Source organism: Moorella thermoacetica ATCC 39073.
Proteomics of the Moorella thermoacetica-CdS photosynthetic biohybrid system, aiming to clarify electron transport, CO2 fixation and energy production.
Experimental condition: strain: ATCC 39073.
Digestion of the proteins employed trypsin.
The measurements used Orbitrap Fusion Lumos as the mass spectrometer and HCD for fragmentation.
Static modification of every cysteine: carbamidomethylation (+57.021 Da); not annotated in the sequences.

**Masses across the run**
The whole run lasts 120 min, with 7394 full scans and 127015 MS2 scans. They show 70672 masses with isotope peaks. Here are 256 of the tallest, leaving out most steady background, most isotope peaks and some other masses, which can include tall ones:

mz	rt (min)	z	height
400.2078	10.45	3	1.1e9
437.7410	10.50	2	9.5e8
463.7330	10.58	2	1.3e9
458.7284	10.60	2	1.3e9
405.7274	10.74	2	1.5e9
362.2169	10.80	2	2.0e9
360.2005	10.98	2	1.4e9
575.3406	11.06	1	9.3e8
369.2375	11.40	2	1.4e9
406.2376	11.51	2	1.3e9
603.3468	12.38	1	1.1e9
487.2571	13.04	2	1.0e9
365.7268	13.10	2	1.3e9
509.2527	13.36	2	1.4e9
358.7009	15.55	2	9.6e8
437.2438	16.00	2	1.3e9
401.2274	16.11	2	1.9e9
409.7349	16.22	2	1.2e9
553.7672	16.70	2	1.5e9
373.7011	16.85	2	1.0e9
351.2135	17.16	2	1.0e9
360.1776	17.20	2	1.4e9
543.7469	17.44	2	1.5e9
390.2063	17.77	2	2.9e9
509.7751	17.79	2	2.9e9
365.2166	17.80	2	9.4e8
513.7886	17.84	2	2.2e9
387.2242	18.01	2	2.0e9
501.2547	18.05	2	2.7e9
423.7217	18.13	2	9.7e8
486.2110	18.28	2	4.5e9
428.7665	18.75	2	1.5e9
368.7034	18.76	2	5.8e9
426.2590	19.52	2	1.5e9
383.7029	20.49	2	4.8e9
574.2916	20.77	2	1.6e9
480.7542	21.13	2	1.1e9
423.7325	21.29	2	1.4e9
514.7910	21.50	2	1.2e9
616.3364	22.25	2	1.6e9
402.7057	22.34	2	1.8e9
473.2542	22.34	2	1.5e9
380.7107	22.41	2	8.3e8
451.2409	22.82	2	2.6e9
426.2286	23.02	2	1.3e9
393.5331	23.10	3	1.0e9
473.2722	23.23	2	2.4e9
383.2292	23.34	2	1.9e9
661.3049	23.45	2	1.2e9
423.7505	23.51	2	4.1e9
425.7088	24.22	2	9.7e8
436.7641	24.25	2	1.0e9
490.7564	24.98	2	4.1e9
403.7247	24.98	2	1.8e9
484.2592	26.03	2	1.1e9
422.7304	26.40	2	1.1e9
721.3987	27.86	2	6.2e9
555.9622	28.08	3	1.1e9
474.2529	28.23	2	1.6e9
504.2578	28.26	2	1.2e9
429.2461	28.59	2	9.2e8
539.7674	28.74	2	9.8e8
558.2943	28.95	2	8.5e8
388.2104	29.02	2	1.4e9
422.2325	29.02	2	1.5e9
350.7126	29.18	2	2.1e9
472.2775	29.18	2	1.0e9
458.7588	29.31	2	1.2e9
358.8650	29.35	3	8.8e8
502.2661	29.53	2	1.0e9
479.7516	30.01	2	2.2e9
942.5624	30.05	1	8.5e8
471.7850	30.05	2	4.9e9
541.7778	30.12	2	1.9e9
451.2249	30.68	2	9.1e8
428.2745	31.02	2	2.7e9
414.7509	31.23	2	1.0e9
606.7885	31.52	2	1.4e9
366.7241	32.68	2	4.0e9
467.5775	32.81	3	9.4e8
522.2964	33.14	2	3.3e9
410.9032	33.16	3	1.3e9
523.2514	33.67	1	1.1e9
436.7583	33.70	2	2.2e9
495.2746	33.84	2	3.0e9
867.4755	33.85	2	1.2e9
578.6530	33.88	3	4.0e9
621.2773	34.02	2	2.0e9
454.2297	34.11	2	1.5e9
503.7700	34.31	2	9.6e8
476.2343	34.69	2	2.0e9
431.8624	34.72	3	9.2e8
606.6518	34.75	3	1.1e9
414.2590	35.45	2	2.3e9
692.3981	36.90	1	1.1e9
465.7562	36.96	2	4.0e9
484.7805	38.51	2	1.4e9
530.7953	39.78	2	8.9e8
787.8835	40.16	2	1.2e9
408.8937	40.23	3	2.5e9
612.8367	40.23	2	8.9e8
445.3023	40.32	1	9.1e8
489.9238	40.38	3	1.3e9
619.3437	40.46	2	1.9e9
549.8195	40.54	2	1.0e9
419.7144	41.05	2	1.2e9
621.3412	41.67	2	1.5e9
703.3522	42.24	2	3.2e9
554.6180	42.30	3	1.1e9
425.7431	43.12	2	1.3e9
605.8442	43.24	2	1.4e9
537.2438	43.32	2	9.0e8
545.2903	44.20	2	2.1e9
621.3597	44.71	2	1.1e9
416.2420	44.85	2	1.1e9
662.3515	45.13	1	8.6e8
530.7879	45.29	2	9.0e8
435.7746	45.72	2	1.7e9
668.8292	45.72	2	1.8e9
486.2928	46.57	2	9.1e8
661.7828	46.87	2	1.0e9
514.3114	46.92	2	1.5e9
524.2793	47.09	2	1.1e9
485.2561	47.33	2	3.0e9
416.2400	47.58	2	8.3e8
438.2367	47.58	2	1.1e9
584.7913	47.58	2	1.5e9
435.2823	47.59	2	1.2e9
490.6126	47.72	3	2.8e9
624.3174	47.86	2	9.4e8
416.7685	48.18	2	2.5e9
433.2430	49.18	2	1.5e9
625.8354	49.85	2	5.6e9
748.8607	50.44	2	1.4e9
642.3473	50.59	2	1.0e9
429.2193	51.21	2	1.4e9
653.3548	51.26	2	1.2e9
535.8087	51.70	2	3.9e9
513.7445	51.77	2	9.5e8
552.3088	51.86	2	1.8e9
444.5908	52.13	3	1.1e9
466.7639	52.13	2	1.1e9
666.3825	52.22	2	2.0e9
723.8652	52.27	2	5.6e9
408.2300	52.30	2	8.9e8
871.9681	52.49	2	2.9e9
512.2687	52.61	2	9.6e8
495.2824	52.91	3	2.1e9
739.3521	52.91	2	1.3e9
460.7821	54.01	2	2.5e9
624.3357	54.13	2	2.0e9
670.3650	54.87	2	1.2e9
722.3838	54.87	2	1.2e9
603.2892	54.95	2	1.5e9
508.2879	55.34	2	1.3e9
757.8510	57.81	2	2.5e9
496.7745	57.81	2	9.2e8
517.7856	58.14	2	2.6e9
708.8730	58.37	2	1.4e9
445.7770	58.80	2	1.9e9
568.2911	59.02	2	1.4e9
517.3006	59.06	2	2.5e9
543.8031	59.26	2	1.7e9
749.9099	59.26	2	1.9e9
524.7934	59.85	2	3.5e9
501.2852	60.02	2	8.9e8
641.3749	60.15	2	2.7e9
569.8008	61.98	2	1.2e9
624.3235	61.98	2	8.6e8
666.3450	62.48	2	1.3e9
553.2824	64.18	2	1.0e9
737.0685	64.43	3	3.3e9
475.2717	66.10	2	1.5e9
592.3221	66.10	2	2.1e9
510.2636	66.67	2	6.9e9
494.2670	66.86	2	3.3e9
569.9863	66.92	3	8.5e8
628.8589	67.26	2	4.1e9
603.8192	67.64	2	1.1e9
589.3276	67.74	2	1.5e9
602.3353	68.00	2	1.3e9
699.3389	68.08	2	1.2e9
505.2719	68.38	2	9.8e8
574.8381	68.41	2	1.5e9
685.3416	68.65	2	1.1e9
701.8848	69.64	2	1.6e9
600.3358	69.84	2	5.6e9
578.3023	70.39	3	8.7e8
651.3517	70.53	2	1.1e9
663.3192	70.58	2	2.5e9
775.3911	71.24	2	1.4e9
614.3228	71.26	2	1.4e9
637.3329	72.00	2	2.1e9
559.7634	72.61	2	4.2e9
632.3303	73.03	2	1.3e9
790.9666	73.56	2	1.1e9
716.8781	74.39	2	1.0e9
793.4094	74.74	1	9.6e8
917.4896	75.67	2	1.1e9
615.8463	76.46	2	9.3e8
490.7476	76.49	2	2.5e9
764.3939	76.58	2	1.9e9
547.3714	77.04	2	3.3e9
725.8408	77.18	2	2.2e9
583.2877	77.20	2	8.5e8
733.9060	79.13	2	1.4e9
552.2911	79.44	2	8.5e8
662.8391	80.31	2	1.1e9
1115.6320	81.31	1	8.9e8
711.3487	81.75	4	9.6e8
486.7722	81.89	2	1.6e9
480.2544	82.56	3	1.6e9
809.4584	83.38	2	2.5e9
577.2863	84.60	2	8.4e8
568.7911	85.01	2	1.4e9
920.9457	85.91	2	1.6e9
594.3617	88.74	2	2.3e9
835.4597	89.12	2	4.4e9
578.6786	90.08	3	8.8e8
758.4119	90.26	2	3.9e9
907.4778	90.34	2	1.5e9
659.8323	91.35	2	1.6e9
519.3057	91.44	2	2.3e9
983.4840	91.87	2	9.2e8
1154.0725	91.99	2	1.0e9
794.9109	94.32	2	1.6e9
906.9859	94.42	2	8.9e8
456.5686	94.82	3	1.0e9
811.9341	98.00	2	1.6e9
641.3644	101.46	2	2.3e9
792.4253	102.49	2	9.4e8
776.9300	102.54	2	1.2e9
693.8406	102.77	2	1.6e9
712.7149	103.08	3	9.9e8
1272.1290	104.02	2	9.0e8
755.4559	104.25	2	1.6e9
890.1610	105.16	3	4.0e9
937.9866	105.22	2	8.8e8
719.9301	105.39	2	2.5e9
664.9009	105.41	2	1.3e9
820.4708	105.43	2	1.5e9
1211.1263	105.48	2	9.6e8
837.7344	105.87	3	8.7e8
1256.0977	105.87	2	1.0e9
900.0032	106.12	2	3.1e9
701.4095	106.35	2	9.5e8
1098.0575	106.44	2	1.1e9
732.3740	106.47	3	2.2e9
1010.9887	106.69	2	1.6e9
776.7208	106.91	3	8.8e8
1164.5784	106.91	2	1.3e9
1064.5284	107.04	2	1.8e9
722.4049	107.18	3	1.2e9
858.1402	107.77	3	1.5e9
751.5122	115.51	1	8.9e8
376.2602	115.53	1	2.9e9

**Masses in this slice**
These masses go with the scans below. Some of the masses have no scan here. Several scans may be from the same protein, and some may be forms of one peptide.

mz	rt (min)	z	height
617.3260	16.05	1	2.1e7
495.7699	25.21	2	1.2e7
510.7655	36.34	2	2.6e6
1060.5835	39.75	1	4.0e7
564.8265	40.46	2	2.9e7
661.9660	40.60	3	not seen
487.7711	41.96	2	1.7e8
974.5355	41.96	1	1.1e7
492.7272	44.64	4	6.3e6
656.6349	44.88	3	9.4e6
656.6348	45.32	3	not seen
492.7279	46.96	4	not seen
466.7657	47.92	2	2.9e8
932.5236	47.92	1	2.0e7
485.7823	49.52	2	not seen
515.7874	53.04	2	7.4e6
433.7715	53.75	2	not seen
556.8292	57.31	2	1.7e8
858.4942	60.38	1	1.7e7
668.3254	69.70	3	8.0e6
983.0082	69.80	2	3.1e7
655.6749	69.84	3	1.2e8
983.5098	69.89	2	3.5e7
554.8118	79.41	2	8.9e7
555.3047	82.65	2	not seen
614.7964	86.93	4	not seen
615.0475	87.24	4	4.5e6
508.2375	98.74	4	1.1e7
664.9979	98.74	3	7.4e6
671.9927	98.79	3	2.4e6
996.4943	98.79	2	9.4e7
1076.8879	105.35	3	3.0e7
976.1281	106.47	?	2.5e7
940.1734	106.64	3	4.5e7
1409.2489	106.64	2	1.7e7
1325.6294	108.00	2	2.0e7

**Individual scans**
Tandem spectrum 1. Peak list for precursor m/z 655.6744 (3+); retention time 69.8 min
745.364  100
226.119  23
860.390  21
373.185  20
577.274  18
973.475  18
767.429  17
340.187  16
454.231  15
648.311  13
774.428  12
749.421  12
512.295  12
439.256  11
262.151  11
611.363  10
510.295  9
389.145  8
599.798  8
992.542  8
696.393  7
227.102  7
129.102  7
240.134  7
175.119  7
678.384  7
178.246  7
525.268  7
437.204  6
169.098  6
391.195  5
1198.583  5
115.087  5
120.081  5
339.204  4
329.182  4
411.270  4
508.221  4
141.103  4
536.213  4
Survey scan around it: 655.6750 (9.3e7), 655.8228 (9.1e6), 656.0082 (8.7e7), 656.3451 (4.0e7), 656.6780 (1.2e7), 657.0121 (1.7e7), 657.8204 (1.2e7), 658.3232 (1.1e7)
Candidates, best first: {"EKPELVAPQLDPAWESR": "confident, 99%"}
Ion assignments: 745.364: y6 | 226.119: internal-PQ | 860.390: y7 | 373.185: y6²⁺ | 577.274: y4 | 973.475: y8 | 767.429: b7 | 340.187: b6-NH3²⁺ | 454.231: internal-PQLD | 648.311: y5 | 749.421: b7-H2O | 439.256: internal-PELV | 262.151: y2 | 510.295: internal-PELVA | 599.798: y10²⁺ | 992.542: b9 | 696.393: b6 | 227.102: internal-PE | 240.134: b2-H2O | 175.119: y1 | 678.384: b6-H2O | 169.098: b3-H2O²⁺ | 391.195: y3 | 1198.583: y10 | 339.204: internal-PQL

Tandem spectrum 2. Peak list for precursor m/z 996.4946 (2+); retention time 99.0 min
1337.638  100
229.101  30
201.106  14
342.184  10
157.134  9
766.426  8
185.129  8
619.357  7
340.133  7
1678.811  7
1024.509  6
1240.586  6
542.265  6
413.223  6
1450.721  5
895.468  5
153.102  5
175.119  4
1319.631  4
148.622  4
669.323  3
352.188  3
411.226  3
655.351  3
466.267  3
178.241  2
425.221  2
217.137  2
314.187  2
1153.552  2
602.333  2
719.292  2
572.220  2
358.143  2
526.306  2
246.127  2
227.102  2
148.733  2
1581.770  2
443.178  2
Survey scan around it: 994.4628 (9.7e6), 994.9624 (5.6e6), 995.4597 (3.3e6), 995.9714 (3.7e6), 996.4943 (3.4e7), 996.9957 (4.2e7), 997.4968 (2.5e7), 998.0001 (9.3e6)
Candidates, best first: {"ALEPMIPSEEEFPYAIR": "confident, 99%"}
Ion assignments: 1337.638: y11 | 229.101: internal-PM | 201.106: internal-PM-CO | 342.184: internal-PMI | 157.134: a2 | 766.426: y6 | 185.129: b2 | 619.357: y5 | 340.133: internal-EPM-H2O | 1678.811: y14 | 1024.509: y8 | 1240.586: y10 | 542.265: b5 | 1450.721: y12 | 895.468: y7 | 175.119: y1 | 1319.631: y11-H2O | 669.323: y11²⁺ | 411.226: b4 | 655.351: b6 | 1153.552: y9 | 602.333: y5-NH3 | 719.292: internal-PSEEEF | 572.220: internal-PSEEE | 358.143: internal-EPM | 227.102: internal-EP | 1581.770: y13 | 443.178: internal-PSEE

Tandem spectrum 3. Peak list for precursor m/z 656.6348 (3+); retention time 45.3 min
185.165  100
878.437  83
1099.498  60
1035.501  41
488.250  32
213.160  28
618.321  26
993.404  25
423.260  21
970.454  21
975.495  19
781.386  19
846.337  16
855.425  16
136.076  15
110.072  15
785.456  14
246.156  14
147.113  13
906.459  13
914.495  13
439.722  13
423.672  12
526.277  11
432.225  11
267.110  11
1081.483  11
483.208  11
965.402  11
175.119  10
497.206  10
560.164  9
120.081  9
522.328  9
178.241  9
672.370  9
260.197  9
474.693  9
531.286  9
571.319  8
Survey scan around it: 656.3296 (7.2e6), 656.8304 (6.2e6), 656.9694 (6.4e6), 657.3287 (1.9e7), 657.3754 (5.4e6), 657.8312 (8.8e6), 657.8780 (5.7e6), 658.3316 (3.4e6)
Candidates, best first: {"YMHHYNFPPYSVGEAR": "confident, 99%"}
Ion assignments: 878.437: y8 | 488.250: y9²⁺ | 618.321: y6 | 993.404: b7 | 975.495: y9 | 781.386: y7 | 846.337: b6 | 136.076: Imm-Y | 110.072: Imm-H | 246.156: y2 | 439.722: y8²⁺ | 423.672: b6²⁺ | 432.225: y4 | 175.119: y1 | 497.206: b7²⁺ | 120.081: Imm-F | 531.286: y5

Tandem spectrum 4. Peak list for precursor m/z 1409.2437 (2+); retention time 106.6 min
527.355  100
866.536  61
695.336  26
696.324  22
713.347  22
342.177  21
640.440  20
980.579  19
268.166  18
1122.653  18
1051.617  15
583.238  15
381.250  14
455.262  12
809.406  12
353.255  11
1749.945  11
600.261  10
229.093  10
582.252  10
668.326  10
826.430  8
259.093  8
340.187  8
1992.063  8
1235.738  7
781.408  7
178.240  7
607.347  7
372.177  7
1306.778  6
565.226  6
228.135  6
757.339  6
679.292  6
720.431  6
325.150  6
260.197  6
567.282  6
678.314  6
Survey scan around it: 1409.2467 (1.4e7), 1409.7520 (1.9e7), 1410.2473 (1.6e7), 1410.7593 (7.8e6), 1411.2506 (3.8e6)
Candidates, best first: {"EEINNLILEGQEEALAANPELPGLIK": "confident, 99%"}
Ion assignments: 527.355: y5 | 866.536: y8 | 695.336: b6-H2O | 696.324: b6-NH3 | 713.347: b6 | 342.177: internal-INN | 640.440: y6 | 980.579: y9 | 268.166: internal-LPG | 1122.653: y11 | 1051.617: y10 | 583.238: b5-NH3 | 381.250: internal-LPGL | 455.262: internal-INNL | 809.406: b7-NH3 | 1749.945: y17 | 600.261: b5 | 229.093: internal-NN | 582.252: b5-H2O | 826.430: b7 | 259.093: b2 | 340.187: internal-PEL | 1992.063: y19 | 1235.738: y12 | 607.347: internal-PELPGL | 372.177: b3 | 1306.778: y13 | 228.135: internal-IN | 260.197: y2

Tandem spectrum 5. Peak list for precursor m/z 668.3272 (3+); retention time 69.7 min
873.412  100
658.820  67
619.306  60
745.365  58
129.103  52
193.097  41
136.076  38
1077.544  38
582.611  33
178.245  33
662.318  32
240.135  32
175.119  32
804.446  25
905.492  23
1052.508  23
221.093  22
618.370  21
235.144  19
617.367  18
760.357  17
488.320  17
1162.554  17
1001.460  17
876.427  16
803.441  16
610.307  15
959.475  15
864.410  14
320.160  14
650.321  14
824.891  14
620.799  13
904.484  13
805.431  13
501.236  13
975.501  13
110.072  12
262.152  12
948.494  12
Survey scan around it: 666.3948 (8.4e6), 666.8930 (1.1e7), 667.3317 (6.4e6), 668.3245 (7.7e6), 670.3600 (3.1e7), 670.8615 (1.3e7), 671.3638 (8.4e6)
Candidates, best first: {"EKPELVAPQLDPAWESR plus a potassium ion in place of a proton (+37.956 Da), site not determined": "possible, 40%"}
Ion assignments: 873.412: y15²⁺ | 745.365: y6 | 582.611: y15³⁺ | 662.318: precursor-H2O³⁺ | 240.135: b2-H2O | 175.119: y1 | 864.410: y15-H2O²⁺ | 824.891: y14²⁺ | 620.799: b11-H2O²⁺ | 262.152: y2

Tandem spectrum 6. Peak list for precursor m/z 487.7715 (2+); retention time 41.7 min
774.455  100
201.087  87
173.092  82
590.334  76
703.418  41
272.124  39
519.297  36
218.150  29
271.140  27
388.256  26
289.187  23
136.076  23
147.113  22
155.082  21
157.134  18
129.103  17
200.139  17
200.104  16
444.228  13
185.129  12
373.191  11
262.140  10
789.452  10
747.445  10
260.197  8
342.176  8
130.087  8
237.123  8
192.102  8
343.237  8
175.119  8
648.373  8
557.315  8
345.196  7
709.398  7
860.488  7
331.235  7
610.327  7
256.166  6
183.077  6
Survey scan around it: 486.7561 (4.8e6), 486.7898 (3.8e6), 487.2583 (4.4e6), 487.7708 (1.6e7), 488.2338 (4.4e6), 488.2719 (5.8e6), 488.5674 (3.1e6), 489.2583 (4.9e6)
Candidates, best first: {"AEALAMGLAK": "confident, 99%"}
Ion assignments: 774.455: y8 | 201.087: b2 | 173.092: a2 | 590.334: y6 | 703.418: y7 | 272.124: b3 | 519.297: y5 | 218.150: y2 | 388.256: y4 | 147.113: y1 | 157.134: internal-AL-CO | 129.103: y1-H2O | 200.139: y2-H2O | 185.129: internal-AL | 373.191: internal-LAMG | 130.087: y1-NH3 | 331.235: y3 | 256.166: internal-ALA | 183.077: b2-H2O

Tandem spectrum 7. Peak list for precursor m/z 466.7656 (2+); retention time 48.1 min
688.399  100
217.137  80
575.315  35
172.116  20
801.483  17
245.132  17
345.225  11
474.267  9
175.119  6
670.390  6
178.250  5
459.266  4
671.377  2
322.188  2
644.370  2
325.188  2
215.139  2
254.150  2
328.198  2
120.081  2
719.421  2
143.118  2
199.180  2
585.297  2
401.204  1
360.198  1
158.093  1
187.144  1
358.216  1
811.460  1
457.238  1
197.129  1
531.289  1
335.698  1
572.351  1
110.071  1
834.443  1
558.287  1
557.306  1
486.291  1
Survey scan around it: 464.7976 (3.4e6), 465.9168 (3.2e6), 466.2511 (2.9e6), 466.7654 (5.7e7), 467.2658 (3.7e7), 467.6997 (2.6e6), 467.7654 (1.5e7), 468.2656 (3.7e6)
Candidates, best first: {"MILTEGIR": "confident, 99%"}
Ion assignments: 688.399: y6 | 217.137: a2 | 575.315: y5 | 801.483: y7 | 245.132: b2 | 345.225: y3 | 474.267: y4 | 175.119: y1 | 670.390: y6-H2O | 459.266: b4 | 671.377: y6-NH3 | 215.139: internal-LT | 328.198: y3-NH3 | 401.204: internal-LTEG | 158.093: y1-NH3 | 187.144: internal-LT-CO | 358.216: b3 | 457.238: y4-NH3 | 197.129: internal-LT-H2O | 335.698: y6-H2O²⁺ | 558.287: y5-NH3 | 557.306: y5-H2O
Likely interfering peptide: VDFIVAGGR (2+), giving 360.198: y4 | 572.351: y6 | 719.421: y7 | 834.443: y8

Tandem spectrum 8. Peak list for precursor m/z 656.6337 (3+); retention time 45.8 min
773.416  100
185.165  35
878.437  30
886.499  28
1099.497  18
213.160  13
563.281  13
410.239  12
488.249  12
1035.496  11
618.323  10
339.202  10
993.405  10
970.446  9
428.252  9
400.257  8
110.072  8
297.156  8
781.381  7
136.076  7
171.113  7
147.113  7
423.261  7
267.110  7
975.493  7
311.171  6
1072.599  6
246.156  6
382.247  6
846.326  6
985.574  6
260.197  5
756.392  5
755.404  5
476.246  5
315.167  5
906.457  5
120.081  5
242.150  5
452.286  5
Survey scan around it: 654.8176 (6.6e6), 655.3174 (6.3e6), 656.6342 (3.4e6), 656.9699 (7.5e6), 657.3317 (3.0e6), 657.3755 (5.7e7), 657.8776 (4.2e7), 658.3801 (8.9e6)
Same precursor as scan 3 and at about the same time. The peaks in common include scan 3's b6, b7, y2, y6, y7, y8, y9 and y9²⁺.
Candidates, best first: {"YMHHYNFPPYSVGEAR": "probable, 90%"}
Ion assignments: 878.437: y8 | 488.249: y9²⁺ | 618.323: y6 | 993.405: b7 | 110.072: Imm-H | 781.381: y7 | 136.076: Imm-Y | 975.493: y9 | 246.156: y2 | 846.326: b6 | 120.081: Imm-F

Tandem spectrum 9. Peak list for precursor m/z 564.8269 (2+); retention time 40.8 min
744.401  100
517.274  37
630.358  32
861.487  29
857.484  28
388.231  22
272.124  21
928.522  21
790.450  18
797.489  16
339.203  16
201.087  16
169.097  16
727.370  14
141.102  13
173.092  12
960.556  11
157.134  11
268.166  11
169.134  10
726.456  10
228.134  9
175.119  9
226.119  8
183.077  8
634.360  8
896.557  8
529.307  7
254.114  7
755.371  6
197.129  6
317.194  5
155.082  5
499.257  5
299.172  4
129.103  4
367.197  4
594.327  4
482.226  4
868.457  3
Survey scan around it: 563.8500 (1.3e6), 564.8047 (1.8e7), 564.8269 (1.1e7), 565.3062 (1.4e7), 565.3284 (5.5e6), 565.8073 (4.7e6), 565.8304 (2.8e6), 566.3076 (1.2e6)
Candidates, best first: {"APVAGVAM(ox)GLVK": "probable, 90%"}
Ion assignments: 861.487: y9 | 790.450: y8 | 797.489: y9-CH4SO | 339.203: b4 | 169.097: b2 | 141.102: a2 | 960.556: y10 | 268.166: b3 | 726.456: y8-CH4SO | 228.134: internal-VAG | 634.360: y6 | 896.557: y10-CH4SO | 529.307: y11²⁺ | 299.172: internal-AGVA | 129.103: y1-H2O
Likely interfering peptide: EAAINLEAAAR (2+), giving 175.119: y1 | 201.087: b2 | 272.124: b3 | 317.194: y3 | 388.231: y4 | 517.274: y5 | 630.358: y6 | 744.401: y7 | 857.484: y8 | 928.522: y9

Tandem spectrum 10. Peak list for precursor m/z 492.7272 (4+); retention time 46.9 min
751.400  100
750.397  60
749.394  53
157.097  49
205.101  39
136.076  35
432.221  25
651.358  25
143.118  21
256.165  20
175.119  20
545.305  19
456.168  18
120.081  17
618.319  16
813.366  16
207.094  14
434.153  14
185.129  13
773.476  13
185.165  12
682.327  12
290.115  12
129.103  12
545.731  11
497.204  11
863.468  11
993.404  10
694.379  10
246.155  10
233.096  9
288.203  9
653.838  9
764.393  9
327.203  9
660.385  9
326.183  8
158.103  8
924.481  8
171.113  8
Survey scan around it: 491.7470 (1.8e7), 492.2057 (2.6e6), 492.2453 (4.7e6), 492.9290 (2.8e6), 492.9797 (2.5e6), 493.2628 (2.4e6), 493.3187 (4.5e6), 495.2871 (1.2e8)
Same neutral mass as scan 8, in a different charge state. The peaks in common include that scan's b7, y2 and y6.
Candidates, best first: {"YMHHYNFPPYSVGEAR": "probable, 90%"}
Ion assignments: 136.076: Imm-Y | 432.221: y4 | 175.119: y1 | 120.081: Imm-F | 618.319: y6 | 545.731: b8²⁺ | 497.204: b7²⁺ | 993.404: b7 | 246.155: y2

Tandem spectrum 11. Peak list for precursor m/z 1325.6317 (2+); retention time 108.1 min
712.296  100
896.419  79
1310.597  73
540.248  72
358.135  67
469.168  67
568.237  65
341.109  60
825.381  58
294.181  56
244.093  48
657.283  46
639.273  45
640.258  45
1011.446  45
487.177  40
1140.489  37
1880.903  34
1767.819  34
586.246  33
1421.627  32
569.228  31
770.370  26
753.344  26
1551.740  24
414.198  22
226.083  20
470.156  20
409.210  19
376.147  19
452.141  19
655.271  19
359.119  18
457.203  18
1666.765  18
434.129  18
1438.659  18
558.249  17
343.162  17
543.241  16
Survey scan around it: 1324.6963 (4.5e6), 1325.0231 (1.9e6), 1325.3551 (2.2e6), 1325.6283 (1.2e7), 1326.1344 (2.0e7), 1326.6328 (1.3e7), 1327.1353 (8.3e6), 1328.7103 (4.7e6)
Candidates, best first: {"ENDQVAILTDIQGLEDALGDMDFK": "confident, 99%"}
Ion assignments: 712.296: y6 | 896.419: y8 | 1310.597: y12 | 540.248: y4 | 358.135: internal-NDQ | 469.168: b4-H2O | 568.237: b5-H2O | 341.109: b3-H2O | 825.381: y7 | 294.181: y2 | 244.093: b2 | 657.283: b6 | 639.273: b6-H2O | 640.258: b6-NH3 | 1011.446: y9 | 487.177: b4 | 1140.489: y10 | 1880.903: y17 | 1767.819: y16 | 586.246: b5 | 1421.627: y13-NH3 | 569.228: b5-NH3 | 770.370: b7 | 753.344: b7-NH3 | 1551.740: y14 | 414.198: internal-DQVA | 226.083: b2-H2O | 470.156: b4-NH3 | 409.210: y3 | 655.271: y5 | 359.119: b3 | 457.203: internal-NDQV | 1666.765: y15 | 1438.659: y13 | 558.249: a5 | 343.162: internal-DQV

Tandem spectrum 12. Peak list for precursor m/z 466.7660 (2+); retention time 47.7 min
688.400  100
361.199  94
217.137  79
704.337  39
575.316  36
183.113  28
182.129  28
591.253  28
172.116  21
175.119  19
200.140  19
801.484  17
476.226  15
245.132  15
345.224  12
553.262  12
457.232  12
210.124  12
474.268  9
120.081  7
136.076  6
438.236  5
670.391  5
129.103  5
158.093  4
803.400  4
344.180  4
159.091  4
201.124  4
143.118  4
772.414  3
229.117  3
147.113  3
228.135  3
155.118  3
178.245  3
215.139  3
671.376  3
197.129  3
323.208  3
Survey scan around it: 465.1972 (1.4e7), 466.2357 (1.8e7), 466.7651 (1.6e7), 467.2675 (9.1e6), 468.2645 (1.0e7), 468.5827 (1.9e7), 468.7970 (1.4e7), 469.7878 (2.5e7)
The same precursor as scan 7 and at about the same time. Recurring here: scan 7's b2, y1, y3, y4, y5, y6 and y7.
Candidates, best first: {"MILTEGIR": "confident, 99%"}
Ion assignments: 688.400: y6 | 217.137: a2 | 575.316: y5 | 175.119: y1 | 801.484: y7 | 245.132: b2 | 345.224: y3 | 474.268: y4 | 670.391: y6-H2O | 158.093: y1-NH3 | 344.180: internal-LTE | 215.139: internal-LT | 671.376: y6-NH3 | 197.129: internal-LT-H2O
Likely interfering peptide: QVLDDWR (2+), giving 228.135: b2 | 361.199: y2 | 476.226: y3 | 591.253: y4 | 704.337: y5 | 803.400: y6

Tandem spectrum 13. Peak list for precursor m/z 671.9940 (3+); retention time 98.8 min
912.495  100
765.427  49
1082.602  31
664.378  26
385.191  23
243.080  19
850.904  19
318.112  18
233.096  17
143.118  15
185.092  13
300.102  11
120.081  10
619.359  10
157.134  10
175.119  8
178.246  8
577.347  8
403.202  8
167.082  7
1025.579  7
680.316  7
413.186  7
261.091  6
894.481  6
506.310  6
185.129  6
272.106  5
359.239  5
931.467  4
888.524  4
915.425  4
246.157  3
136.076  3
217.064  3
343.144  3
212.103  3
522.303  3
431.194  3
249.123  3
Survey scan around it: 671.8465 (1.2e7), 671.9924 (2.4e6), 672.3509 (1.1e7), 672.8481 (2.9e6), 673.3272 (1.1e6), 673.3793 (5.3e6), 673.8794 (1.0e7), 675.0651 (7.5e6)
Candidates, best first: {"ALEPMIPSEEEFPYAIR with a sodium ion in place of a proton (+21.982 Da) (unlocalised)": "possible, 40%"}
Ion assignments: 850.904: y14²⁺ | 120.081: Imm-F | 619.359: y5 | 157.134: a2 | 175.119: y1 | 680.316: y11²⁺ | 185.129: b2 | 359.239: y3 | 915.425: y15²⁺ | 136.076: Imm-Y | 522.303: y4

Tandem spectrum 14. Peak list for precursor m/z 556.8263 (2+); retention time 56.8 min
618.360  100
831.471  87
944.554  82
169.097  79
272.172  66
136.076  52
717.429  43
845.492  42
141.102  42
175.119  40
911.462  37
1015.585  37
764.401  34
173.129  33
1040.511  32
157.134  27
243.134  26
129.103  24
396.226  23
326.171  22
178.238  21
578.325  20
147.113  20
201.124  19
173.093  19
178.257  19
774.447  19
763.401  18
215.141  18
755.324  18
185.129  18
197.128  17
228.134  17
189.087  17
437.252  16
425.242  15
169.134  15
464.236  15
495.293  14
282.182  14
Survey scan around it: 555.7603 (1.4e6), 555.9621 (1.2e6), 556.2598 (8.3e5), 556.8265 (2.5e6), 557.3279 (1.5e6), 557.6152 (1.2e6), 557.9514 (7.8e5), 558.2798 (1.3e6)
Compared with scan 9, this peptide measures about 16.00 Da lighter. Recurring here: that scan's b2. Moved by the same mass: scan 9's y6 to 618.360, y8 to 774.447, y9 to 845.492, y10 to 944.554.
Candidates, best first: {"APVAGVAMGLVK": "probable, 90%", "PAINVGLSVSR": "unlikely, 5%"}
Ion assignments (first sequence): 618.360: y6 | 944.554: y10 | 169.097: b2 | 717.429: y7 | 845.492: y9 | 141.102: a2 | 129.103: y1-H2O | 396.226: b5 | 147.113: y1 | 774.447: y8 | 228.134: internal-VAG | 495.293: b6

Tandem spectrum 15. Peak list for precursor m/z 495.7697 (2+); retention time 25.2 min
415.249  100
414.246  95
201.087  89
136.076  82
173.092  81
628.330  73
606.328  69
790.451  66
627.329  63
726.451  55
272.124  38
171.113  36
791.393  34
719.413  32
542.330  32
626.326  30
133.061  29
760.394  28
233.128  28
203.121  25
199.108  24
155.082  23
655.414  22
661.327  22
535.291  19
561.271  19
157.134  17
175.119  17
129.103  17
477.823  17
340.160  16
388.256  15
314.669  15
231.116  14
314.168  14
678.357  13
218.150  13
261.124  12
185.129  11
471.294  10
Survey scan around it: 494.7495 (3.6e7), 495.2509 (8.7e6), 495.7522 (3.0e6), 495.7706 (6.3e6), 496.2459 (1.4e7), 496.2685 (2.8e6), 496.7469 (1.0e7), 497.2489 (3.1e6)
Against scan 6, the neutral mass is about 16.00 Da heavier. The peaks in common include that scan's b2, b3, y2 and y4. Moved by the same mass: that scan's y5 to 535.291, y6 to 606.328, y7 to 719.413, y8 to 790.451.
Candidates, best first: {"AEALAM(ox)GLAK": "confident, 99%"}
Ion assignments: 201.087: b2 | 173.092: a2 | 606.328: y6 | 790.451: y8 | 726.451: y8-CH4SO | 272.124: b3 | 719.413: y7 | 542.330: y6-CH4SO | 655.414: y7-CH4SO | 535.291: y5 | 129.103: y1-H2O | 388.256: y4 | 218.150: y2 | 471.294: y5-CH4SO

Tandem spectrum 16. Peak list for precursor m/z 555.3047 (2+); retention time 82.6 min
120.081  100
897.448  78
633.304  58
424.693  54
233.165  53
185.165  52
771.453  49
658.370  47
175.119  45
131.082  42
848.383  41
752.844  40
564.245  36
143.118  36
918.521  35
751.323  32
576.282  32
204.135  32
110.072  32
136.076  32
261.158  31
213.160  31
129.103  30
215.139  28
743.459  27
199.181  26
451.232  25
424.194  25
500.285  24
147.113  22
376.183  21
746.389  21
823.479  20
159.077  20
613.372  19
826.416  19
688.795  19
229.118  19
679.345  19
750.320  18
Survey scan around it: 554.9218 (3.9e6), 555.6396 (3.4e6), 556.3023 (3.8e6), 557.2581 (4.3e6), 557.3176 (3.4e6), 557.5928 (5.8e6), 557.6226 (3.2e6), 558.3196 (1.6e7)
Candidates, best first: {"IVAFIN(deam)EFR": "confident, 98%"}
Ion assignments: 120.081: Imm-F | 897.448: y7 | 185.165: a2 | 175.119: y1 | 213.160: b2 | 451.232: y3 | 826.416: y6 | 679.345: y5

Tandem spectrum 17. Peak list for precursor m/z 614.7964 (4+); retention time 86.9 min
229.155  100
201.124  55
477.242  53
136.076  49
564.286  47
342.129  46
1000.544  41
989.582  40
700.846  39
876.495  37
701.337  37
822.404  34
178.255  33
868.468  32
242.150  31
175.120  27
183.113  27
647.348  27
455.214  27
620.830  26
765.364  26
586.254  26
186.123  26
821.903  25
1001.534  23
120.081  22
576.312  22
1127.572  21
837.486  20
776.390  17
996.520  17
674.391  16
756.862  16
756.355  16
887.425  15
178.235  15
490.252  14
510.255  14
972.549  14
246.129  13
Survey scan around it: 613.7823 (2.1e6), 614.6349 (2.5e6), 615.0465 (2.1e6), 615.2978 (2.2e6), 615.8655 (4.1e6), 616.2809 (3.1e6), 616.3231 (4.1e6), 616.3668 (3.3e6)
Candidates, best first: {"EVPEDLMLECIMQGHEEIKR": "confident, 99%"}
Ion assignments: 201.124: a2 | 564.286: y9²⁺ | 342.129: internal-PED | 700.846: y11²⁺ | 822.404: y13²⁺ 13C | 868.468: y7 | 175.120: y1 | 455.214: b4 | 620.830: y10²⁺ | 765.364: y12²⁺ | 586.254: internal-PEDLM | 821.903: y13²⁺ | 1127.572: y9 | 776.390: y19³⁺ | 996.520: y8 | 674.391: y5 | 756.862: y12-NH3²⁺ | 756.355: y12-H2O²⁺ | 887.425: y14²⁺ | 490.252: y8-NH3²⁺

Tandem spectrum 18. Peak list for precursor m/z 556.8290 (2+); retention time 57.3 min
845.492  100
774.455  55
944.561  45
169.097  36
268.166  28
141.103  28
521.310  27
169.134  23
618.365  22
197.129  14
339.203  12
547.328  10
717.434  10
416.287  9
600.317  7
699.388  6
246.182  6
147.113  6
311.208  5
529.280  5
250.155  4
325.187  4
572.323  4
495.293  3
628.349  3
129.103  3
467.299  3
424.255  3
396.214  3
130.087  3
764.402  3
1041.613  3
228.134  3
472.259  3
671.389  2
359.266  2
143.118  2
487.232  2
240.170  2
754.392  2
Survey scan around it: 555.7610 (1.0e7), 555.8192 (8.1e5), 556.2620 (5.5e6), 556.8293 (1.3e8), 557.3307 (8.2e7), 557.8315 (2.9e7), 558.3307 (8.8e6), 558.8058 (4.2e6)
Same precursor as scan 14 and at about the same time. The peaks in common include that scan's b2, b6, y1, y6, y7, y8, y9 and y10.
Candidates, best first: {"APVAGVAMGLVK": "confident, 99%"}
Ion assignments: 845.492: y9 | 774.455: y8 | 944.561: y10 | 169.097: b2 | 268.166: b3 | 141.103: a2 | 521.310: y11²⁺ | 169.134: internal-PV-CO | 618.365: y6 | 197.129: internal-PV | 339.203: b4 | 547.328: y5 | 717.434: y7 | 416.287: y4 | 246.182: y2 | 147.113: y1 | 311.208: a4 | 250.155: b3-H2O | 325.187: internal-PVAG | 495.293: b6 | 129.103: y1-H2O | 467.299: a6 | 424.255: internal-PVAGV | 130.087: y1-NH3 | 1041.613: y11 | 228.134: internal-VAG | 359.266: y3 | 240.170: a3 | 754.392: b9

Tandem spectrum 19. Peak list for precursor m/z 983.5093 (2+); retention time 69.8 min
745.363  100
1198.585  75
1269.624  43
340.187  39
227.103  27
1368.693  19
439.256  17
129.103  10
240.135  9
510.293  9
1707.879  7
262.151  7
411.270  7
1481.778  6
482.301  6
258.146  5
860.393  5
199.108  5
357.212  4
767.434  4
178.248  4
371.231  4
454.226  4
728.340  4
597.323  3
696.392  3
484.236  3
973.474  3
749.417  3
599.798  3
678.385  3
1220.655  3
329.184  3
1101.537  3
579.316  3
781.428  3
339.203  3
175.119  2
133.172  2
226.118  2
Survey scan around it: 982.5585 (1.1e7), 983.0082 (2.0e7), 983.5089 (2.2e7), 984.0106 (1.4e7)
Candidates, best first: {"EKPELVAPQLDPAWESR selected as M+1": "confident, 99%"}
Ion assignments: 745.363: y6 | 1198.585: y10 | 1269.624: y11 | 340.187: internal-PEL | 227.103: internal-PE | 1368.693: y12 | 439.256: internal-PELV | 240.135: b2-H2O | 510.293: internal-PELVA | 1707.879: y15 | 262.151: y2 | 1481.778: y13 | 258.146: b2 | 860.393: y7 | 199.108: internal-PE-CO | 767.434: b7 | 728.340: y6-NH3 | 597.323: b5 | 696.392: b6 | 484.236: b4 | 973.474: y8 | 749.417: b7-H2O | 599.798: y10²⁺ | 678.385: b6-H2O | 1220.655: b11 | 1101.537: y9 | 579.316: b5-H2O | 339.203: internal-PQL | 175.119: y1 | 226.118: internal-PQ

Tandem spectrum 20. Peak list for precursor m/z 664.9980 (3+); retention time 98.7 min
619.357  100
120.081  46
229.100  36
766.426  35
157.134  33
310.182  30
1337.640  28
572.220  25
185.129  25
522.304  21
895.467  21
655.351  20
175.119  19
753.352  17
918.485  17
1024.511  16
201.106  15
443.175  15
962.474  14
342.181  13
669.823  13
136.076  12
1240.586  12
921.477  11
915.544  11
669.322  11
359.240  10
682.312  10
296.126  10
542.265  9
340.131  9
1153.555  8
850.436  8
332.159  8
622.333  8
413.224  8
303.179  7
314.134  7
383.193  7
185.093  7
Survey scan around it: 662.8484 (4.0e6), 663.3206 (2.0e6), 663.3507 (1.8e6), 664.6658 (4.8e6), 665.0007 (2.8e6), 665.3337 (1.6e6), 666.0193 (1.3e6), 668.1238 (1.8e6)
Candidates, best first: {"ALEPMIPSEEEFPYAIR selected as M+1": "confident, 99%"}
Ion assignments: 619.357: y5 | 120.081: Imm-F | 229.100: internal-PM | 766.426: y6 | 157.134: a2 | 310.182: y5²⁺ | 1337.640: y11 | 572.220: internal-PSEEE | 185.129: b2 | 522.304: y4 | 895.467: y7 | 655.351: b6 | 175.119: y1 | 1024.511: y8 | 201.106: internal-PM-CO | 443.175: internal-PSEE | 669.823: y11²⁺ 13C | 136.076: Imm-Y | 1240.586: y10 | 669.322: y11²⁺ | 359.240: y3 | 296.126: internal-PSE-H2O | 542.265: b5 | 1153.555: y9 | 332.159: internal-PYA | 314.134: internal-PSE | 185.093: internal-PS

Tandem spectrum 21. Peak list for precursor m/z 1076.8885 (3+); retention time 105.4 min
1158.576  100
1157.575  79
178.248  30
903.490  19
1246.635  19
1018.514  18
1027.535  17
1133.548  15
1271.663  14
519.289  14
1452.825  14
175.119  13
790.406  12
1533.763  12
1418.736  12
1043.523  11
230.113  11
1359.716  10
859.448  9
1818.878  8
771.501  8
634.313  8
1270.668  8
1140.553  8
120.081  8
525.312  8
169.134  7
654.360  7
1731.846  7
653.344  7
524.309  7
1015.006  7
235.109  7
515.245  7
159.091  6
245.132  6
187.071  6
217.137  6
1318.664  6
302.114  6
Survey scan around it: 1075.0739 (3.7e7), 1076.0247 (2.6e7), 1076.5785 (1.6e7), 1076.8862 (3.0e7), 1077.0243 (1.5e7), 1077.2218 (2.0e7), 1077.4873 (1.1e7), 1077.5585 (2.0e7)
Candidates, best first: {"GETQVLTVTTLGPISDEQILDDLGVDESKR": "confident, 99%"}
Ion assignments: 903.490: y8 | 1246.635: y11 | 1018.514: y9 | 1133.548: y10 | 519.289: y4 | 175.119: y1 | 790.406: y7 | 1043.523: y19²⁺ | 1359.716: y12 | 1818.878: y16 | 634.313: y5 | 1731.846: y15 | 1015.006: y18²⁺ | 515.245: b5 | 187.071: b2

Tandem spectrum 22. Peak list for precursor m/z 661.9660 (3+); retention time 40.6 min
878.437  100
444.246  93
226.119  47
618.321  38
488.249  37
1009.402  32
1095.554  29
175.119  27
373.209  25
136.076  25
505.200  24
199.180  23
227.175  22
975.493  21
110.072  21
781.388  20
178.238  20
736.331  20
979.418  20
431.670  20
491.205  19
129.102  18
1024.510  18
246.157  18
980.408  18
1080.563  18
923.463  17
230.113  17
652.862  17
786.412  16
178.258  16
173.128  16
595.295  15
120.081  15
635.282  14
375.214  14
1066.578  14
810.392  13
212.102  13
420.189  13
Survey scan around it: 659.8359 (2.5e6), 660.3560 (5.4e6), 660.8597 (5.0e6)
Against scan 3, this peptide measures about 15.99 Da heavier. The peaks in common include scan 3's y1, y2, y6, y7, y8, y9 and y9²⁺. Moved by the same mass, divided by the ion's charge: scan 3's b6²⁺ to 431.670, b7 to 1009.402, b7²⁺ to 505.200.
Candidates, best first: {"YM(ox)HHYNFPPYSVGEAR": "probable, 90%"}
Ion assignments: 878.437: y8 | 618.321: y6 | 488.249: y9²⁺ | 1009.402: b7 | 175.119: y1 | 136.076: Imm-Y | 505.200: b7²⁺ | 975.493: y9 | 110.072: Imm-H | 781.388: y7 | 431.670: b6²⁺ | 246.157: y2 | 120.081: Imm-F

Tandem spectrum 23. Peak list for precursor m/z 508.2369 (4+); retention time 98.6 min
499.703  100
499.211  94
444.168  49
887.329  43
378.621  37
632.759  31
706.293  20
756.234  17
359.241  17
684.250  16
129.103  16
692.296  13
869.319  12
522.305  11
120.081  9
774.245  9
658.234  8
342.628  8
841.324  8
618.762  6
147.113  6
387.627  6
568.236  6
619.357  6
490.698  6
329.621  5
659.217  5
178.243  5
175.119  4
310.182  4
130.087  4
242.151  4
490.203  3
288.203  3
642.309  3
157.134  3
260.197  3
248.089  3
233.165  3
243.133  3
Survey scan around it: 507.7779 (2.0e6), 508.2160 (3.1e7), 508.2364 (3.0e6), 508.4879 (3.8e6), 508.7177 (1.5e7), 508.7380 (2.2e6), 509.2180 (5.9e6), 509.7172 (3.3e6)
Candidates, best first: {"ALEPMIPSEEEFPYAIR and a calcium ion in place of two protons (+37.947 Da), position not fixed by the fragments": "possible, 40%"}
Ion assignments: 359.241: y3 | 522.305: y4 | 120.081: Imm-F | 619.357: y5 | 175.119: y1 | 310.182: y5²⁺ | 288.203: y2 | 157.134: a2

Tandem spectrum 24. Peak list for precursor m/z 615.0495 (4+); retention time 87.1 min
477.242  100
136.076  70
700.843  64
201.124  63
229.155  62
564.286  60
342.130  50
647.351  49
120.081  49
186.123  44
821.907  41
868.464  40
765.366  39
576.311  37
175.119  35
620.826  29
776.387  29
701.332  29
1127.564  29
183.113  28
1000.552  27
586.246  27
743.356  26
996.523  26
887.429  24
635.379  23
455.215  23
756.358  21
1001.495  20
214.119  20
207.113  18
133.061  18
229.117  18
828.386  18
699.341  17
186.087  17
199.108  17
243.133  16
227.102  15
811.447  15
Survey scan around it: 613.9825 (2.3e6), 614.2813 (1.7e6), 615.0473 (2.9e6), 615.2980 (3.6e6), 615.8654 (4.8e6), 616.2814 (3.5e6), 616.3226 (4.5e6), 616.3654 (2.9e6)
Candidates, best first: {"EVPEDLMLECIMQGHEEIKR selected as M+1": "confident, 99%"}
Ion assignments: 700.843: y11²⁺ | 201.124: a2 | 564.286: y9²⁺ | 342.130: internal-PED | 821.907: y13²⁺ | 868.464: y7 | 765.366: y12²⁺ | 175.119: y1 | 620.826: y10²⁺ | 776.387: y19³⁺ | 1127.564: y9 | 743.356: y18³⁺ | 996.523: y8 | 887.429: y14²⁺ | 455.215: b4 | 756.358: y12-H2O²⁺ | 229.117: b2 | 699.341: internal-PEDLML | 186.087: internal-QG | 199.108: internal-PE-CO | 243.133: internal-LE | 227.102: internal-PE | 811.447: y6

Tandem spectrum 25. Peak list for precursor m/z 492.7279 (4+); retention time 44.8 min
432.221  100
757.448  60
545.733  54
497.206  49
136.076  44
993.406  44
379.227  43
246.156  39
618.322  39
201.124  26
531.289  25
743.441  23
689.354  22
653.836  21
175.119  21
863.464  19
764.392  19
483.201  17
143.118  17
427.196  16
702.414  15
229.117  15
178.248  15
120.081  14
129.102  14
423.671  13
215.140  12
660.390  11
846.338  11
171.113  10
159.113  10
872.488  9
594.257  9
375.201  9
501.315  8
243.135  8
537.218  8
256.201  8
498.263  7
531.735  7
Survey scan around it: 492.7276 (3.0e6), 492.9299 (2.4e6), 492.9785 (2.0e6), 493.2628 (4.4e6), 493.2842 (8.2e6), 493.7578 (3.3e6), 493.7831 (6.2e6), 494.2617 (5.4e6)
Same neutral mass as scan 3, at another charge and at about the same time. Shared peaks include scan 3's b6²⁺, b7, b7²⁺, y1, y2, y4, y5 and y6.
Candidates, best first: {"YMHHYNFPPYSVGEAR": "confident, 99%"}
Ion assignments: 432.221: y4 | 545.733: b8²⁺ | 497.206: b7²⁺ | 136.076: Imm-Y | 993.406: b7 | 246.156: y2 | 618.322: y6 | 531.289: y5 | 175.119: y1 | 120.081: Imm-F | 423.671: b6²⁺ | 846.338: b6 | 594.257: b9²⁺ | 375.201: y3 | 537.218: b8-NH3²⁺

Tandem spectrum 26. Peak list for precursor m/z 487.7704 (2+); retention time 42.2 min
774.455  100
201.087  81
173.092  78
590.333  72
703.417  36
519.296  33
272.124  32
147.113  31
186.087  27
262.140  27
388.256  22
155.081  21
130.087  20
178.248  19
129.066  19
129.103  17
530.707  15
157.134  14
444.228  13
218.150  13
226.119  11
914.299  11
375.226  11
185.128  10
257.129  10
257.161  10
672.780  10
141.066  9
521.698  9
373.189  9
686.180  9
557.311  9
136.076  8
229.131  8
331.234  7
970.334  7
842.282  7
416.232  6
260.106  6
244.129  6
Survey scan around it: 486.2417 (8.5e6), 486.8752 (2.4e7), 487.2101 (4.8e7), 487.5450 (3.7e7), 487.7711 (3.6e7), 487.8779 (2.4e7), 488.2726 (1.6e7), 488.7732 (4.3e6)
Same precursor as scan 6 and at about the same time. The peaks in common include scan 6's y1, y2, y3, y4, y5, y6, y7 and y8.
Candidates, best first: {"AEALAMGLAK": "confident, 99%"}
Ion assignments: 774.455: y8 | 201.087: b2 | 173.092: a2 | 590.333: y6 | 703.417: y7 | 519.296: y5 | 272.124: b3 | 147.113: y1 | 388.256: y4 | 130.087: y1-NH3 | 129.103: y1-H2O | 157.134: internal-AL-CO | 218.150: y2 | 185.128: internal-AL | 373.189: internal-LAMG | 331.234: y3 | 260.106: internal-AMG | 244.129: a3

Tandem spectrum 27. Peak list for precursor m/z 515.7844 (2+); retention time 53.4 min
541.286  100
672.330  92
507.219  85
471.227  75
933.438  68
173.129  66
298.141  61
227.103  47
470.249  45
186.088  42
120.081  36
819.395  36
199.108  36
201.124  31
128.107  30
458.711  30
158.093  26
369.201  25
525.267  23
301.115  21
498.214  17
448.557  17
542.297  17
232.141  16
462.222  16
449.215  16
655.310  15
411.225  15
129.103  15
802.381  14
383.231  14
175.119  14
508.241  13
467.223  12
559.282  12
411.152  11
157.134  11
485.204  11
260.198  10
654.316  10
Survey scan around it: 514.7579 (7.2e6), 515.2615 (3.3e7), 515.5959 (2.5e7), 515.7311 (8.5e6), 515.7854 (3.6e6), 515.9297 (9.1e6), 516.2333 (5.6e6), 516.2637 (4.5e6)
Candidates, best first: none found

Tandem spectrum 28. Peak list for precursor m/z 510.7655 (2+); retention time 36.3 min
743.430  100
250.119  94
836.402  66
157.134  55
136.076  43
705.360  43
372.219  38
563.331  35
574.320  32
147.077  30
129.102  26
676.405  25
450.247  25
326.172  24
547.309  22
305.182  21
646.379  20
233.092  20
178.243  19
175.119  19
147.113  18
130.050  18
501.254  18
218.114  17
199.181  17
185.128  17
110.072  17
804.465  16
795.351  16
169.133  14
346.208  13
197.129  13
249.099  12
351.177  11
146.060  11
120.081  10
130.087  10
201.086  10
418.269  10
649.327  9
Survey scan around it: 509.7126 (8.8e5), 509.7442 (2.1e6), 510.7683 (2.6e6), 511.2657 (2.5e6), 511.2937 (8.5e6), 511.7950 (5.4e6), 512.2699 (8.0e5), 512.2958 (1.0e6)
Candidates, best first: {"AIMMVEAGAK": "confident, 99%"}
Ion assignments: 836.402: y8 | 157.134: a2 | 705.360: y7 | 574.320: y6 | 129.102: y1-H2O | 147.113: y1 | 185.128: b2 | 346.208: y4 | 130.087: y1-NH3

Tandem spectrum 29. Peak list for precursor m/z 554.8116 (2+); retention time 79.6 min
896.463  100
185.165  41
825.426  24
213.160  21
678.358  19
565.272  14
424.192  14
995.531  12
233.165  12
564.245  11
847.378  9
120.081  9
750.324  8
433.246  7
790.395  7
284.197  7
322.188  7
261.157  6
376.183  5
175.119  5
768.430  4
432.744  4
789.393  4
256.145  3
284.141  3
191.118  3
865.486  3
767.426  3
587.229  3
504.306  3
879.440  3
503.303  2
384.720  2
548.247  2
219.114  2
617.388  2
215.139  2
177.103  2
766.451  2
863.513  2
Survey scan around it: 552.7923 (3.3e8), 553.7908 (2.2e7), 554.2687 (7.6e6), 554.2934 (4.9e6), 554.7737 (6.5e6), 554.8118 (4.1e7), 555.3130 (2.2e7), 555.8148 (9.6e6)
Against scan 16, this peptide measures about 0.99 Da lighter. Shared peaks include scan 16's b2 and y1. Shifted by that mass: that scan's y5 to 678.358, y6 to 825.426, y7 to 896.463.
Candidates, best first: {"IVAFINEFR": "confident, 99%"}
Ion assignments: 896.463: y7 | 185.165: a2 | 825.426: y6 | 213.160: b2 | 678.358: y5 | 565.272: y4 | 995.531: y8 | 233.165: internal-FI-CO | 120.081: Imm-F | 284.197: b3 | 322.188: y2 | 261.157: internal-FI | 175.119: y1 | 191.118: internal-AF-CO | 879.440: y7-NH3 | 548.247: y4-NH3 | 219.114: internal-AF

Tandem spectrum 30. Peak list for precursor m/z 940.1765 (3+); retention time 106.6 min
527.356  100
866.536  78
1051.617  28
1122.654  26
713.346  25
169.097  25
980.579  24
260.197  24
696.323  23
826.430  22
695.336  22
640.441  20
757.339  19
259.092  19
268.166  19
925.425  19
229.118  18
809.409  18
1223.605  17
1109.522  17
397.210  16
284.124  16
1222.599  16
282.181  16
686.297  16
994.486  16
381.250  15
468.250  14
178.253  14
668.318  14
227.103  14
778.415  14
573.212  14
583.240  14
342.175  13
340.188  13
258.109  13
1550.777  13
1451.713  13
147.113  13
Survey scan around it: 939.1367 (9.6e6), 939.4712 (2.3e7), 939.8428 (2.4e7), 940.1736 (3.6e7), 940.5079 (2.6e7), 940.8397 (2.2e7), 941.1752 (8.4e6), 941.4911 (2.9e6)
Candidates, best first: {"EEINNLILEGQEEALAANPELPGLIK selected as M+1": "probable, 90%"}
Ion assignments: 527.356: y5 | 866.536: y8 | 1051.617: y10 | 1122.654: y11 | 713.346: b6 | 980.579: y9 | 260.197: y2 | 696.323: b6-NH3 | 826.430: b7 | 695.336: b6-H2O | 640.441: y6 | 259.092: b2 | 268.166: internal-LPG | 809.409: b7-NH3 | 397.210: internal-ELPG | 381.250: internal-LPGL | 227.103: internal-PE | 583.240: b5-NH3 | 342.175: internal-INN | 340.188: internal-PEL | 258.109: internal-QE | 147.113: y1

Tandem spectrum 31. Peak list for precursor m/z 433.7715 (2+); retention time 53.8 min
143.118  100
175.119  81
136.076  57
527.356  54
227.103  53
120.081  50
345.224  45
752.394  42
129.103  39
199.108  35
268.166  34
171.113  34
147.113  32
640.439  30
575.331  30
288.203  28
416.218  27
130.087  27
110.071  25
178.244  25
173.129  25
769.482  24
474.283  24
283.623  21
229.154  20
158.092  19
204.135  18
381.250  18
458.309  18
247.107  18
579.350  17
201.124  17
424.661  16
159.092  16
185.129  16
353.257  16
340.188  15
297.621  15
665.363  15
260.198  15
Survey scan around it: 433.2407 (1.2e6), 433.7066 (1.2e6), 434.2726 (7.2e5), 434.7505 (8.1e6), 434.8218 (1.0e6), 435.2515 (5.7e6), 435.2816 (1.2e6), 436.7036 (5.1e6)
Relative to scan 4, the neutral mass is about 1950.94 Da lighter. Recurring here: scan 4's y2, y5 and y6.
Candidates, best first: {"PELPGLIK": "confident, 98%"}
Ion assignments: 527.356: y5 | 227.103: b2 | 129.103: y1-H2O | 199.108: a2 | 268.166: internal-LPG | 147.113: y1 | 640.439: y6 | 130.087: y1-NH3 | 769.482: y7 | 381.250: internal-LPGL | 340.188: b3 | 260.198: y2

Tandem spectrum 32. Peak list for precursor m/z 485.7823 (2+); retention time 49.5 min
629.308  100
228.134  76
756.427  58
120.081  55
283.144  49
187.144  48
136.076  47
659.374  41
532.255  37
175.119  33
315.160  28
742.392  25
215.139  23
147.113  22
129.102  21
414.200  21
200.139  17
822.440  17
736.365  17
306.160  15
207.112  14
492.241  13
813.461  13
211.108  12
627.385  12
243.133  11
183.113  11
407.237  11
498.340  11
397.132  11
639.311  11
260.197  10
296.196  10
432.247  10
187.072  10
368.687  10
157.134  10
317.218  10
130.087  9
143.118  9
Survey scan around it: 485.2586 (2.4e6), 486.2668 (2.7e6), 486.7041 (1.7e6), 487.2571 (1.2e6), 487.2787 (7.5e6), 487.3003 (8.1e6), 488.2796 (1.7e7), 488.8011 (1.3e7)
Candidates, best first: {"TLEEIRPI": "likely, 65%"}
Ion assignments: 756.427: y6 | 187.144: a2 | 215.139: b2 | 822.440: b7-NH3 | 627.385: y5 | 498.340: y4

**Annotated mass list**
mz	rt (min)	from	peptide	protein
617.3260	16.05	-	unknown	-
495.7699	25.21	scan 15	AEALAM(ox)GLAK	pnp
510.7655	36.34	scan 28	AIMMVEAGAK	pnp
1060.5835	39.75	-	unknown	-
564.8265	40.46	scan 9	APVAGVAM(ox)GLVK	pnp
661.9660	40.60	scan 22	YM(ox)HHYNFPPYSVGEAR	pnp
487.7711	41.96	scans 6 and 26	AEALAMGLAK	pnp
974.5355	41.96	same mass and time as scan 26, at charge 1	AEALAMGLAK	pnp
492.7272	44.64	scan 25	YMHHYNFPPYSVGEAR	pnp
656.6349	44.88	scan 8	YMHHYNFPPYSVGEAR	pnp
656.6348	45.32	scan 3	YMHHYNFPPYSVGEAR	pnp
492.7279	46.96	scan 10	YMHHYNFPPYSVGEAR	pnp
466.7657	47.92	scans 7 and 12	MILTEGIR	pnp
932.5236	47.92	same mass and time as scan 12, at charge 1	MILTEGIR	pnp
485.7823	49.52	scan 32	TLEEIRPI (uncertain)	pnp, if the peptide is right
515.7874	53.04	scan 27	unknown	-
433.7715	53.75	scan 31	PELPGLIK	pnp
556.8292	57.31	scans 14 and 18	APVAGVAMGLVK	pnp
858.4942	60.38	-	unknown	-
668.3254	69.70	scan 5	EKPELVAPQLDPAWESR with a potassium ion in place of a proton (+37.956 Da) (unlocalised) (only a guess)	pnp, if the peptide is right
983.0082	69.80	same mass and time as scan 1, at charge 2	EKPELVAPQLDPAWESR	pnp
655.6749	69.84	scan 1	EKPELVAPQLDPAWESR	pnp
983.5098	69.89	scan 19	EKPELVAPQLDPAWESR selected as M+1	pnp
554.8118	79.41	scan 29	IVAFINEFR	pnp
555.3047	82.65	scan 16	IVAFIN(deam)EFR	pnp
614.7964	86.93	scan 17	EVPEDLMLECIMQGHEEIKR	pnp
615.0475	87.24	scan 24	EVPEDLMLECIMQGHEEIKR selected as M+1	pnp
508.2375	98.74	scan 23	ALEPMIPSEEEFPYAIR with a calcium ion in place of two protons (+37.947 Da) (unlocalised) (only a guess)	pnp, if the peptide is right
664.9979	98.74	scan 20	ALEPMIPSEEEFPYAIR selected as M+1	pnp
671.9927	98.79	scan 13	ALEPMIPSEEEFPYAIR with a sodium ion in place of a proton (+21.982 Da) (unlocalised) (only a guess)	pnp, if the peptide is right
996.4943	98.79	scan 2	ALEPMIPSEEEFPYAIR	pnp
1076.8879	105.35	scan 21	GETQVLTVTTLGPISDEQILDDLGVDESKR	pnp
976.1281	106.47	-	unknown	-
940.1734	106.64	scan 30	EEINNLILEGQEEALAANPELPGLIK selected as M+1	pnp
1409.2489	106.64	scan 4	EEINNLILEGQEEALAANPELPGLIK	pnp
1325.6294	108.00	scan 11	ENDQVAILTDIQGLEDALGDMDFK	pnp

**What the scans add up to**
- Scans 1, 2, 3, 4, 6, 7, 8, 9, 10, 11, 12, 14, 15, 16, 17, 18, 19, 20, 21, 22, 24, 25, 26, 28, 29, 30 and 31: 13 peptides of Polyribonucleotide nucleotidyltransferase (pnp, Q2RJL9). These scans cover residues 185-250, 285-310, 324-331, 362-407, 426-442 and 475-510 of its 747 residues. Scans 5, 13, 23 and 32 may belong here too.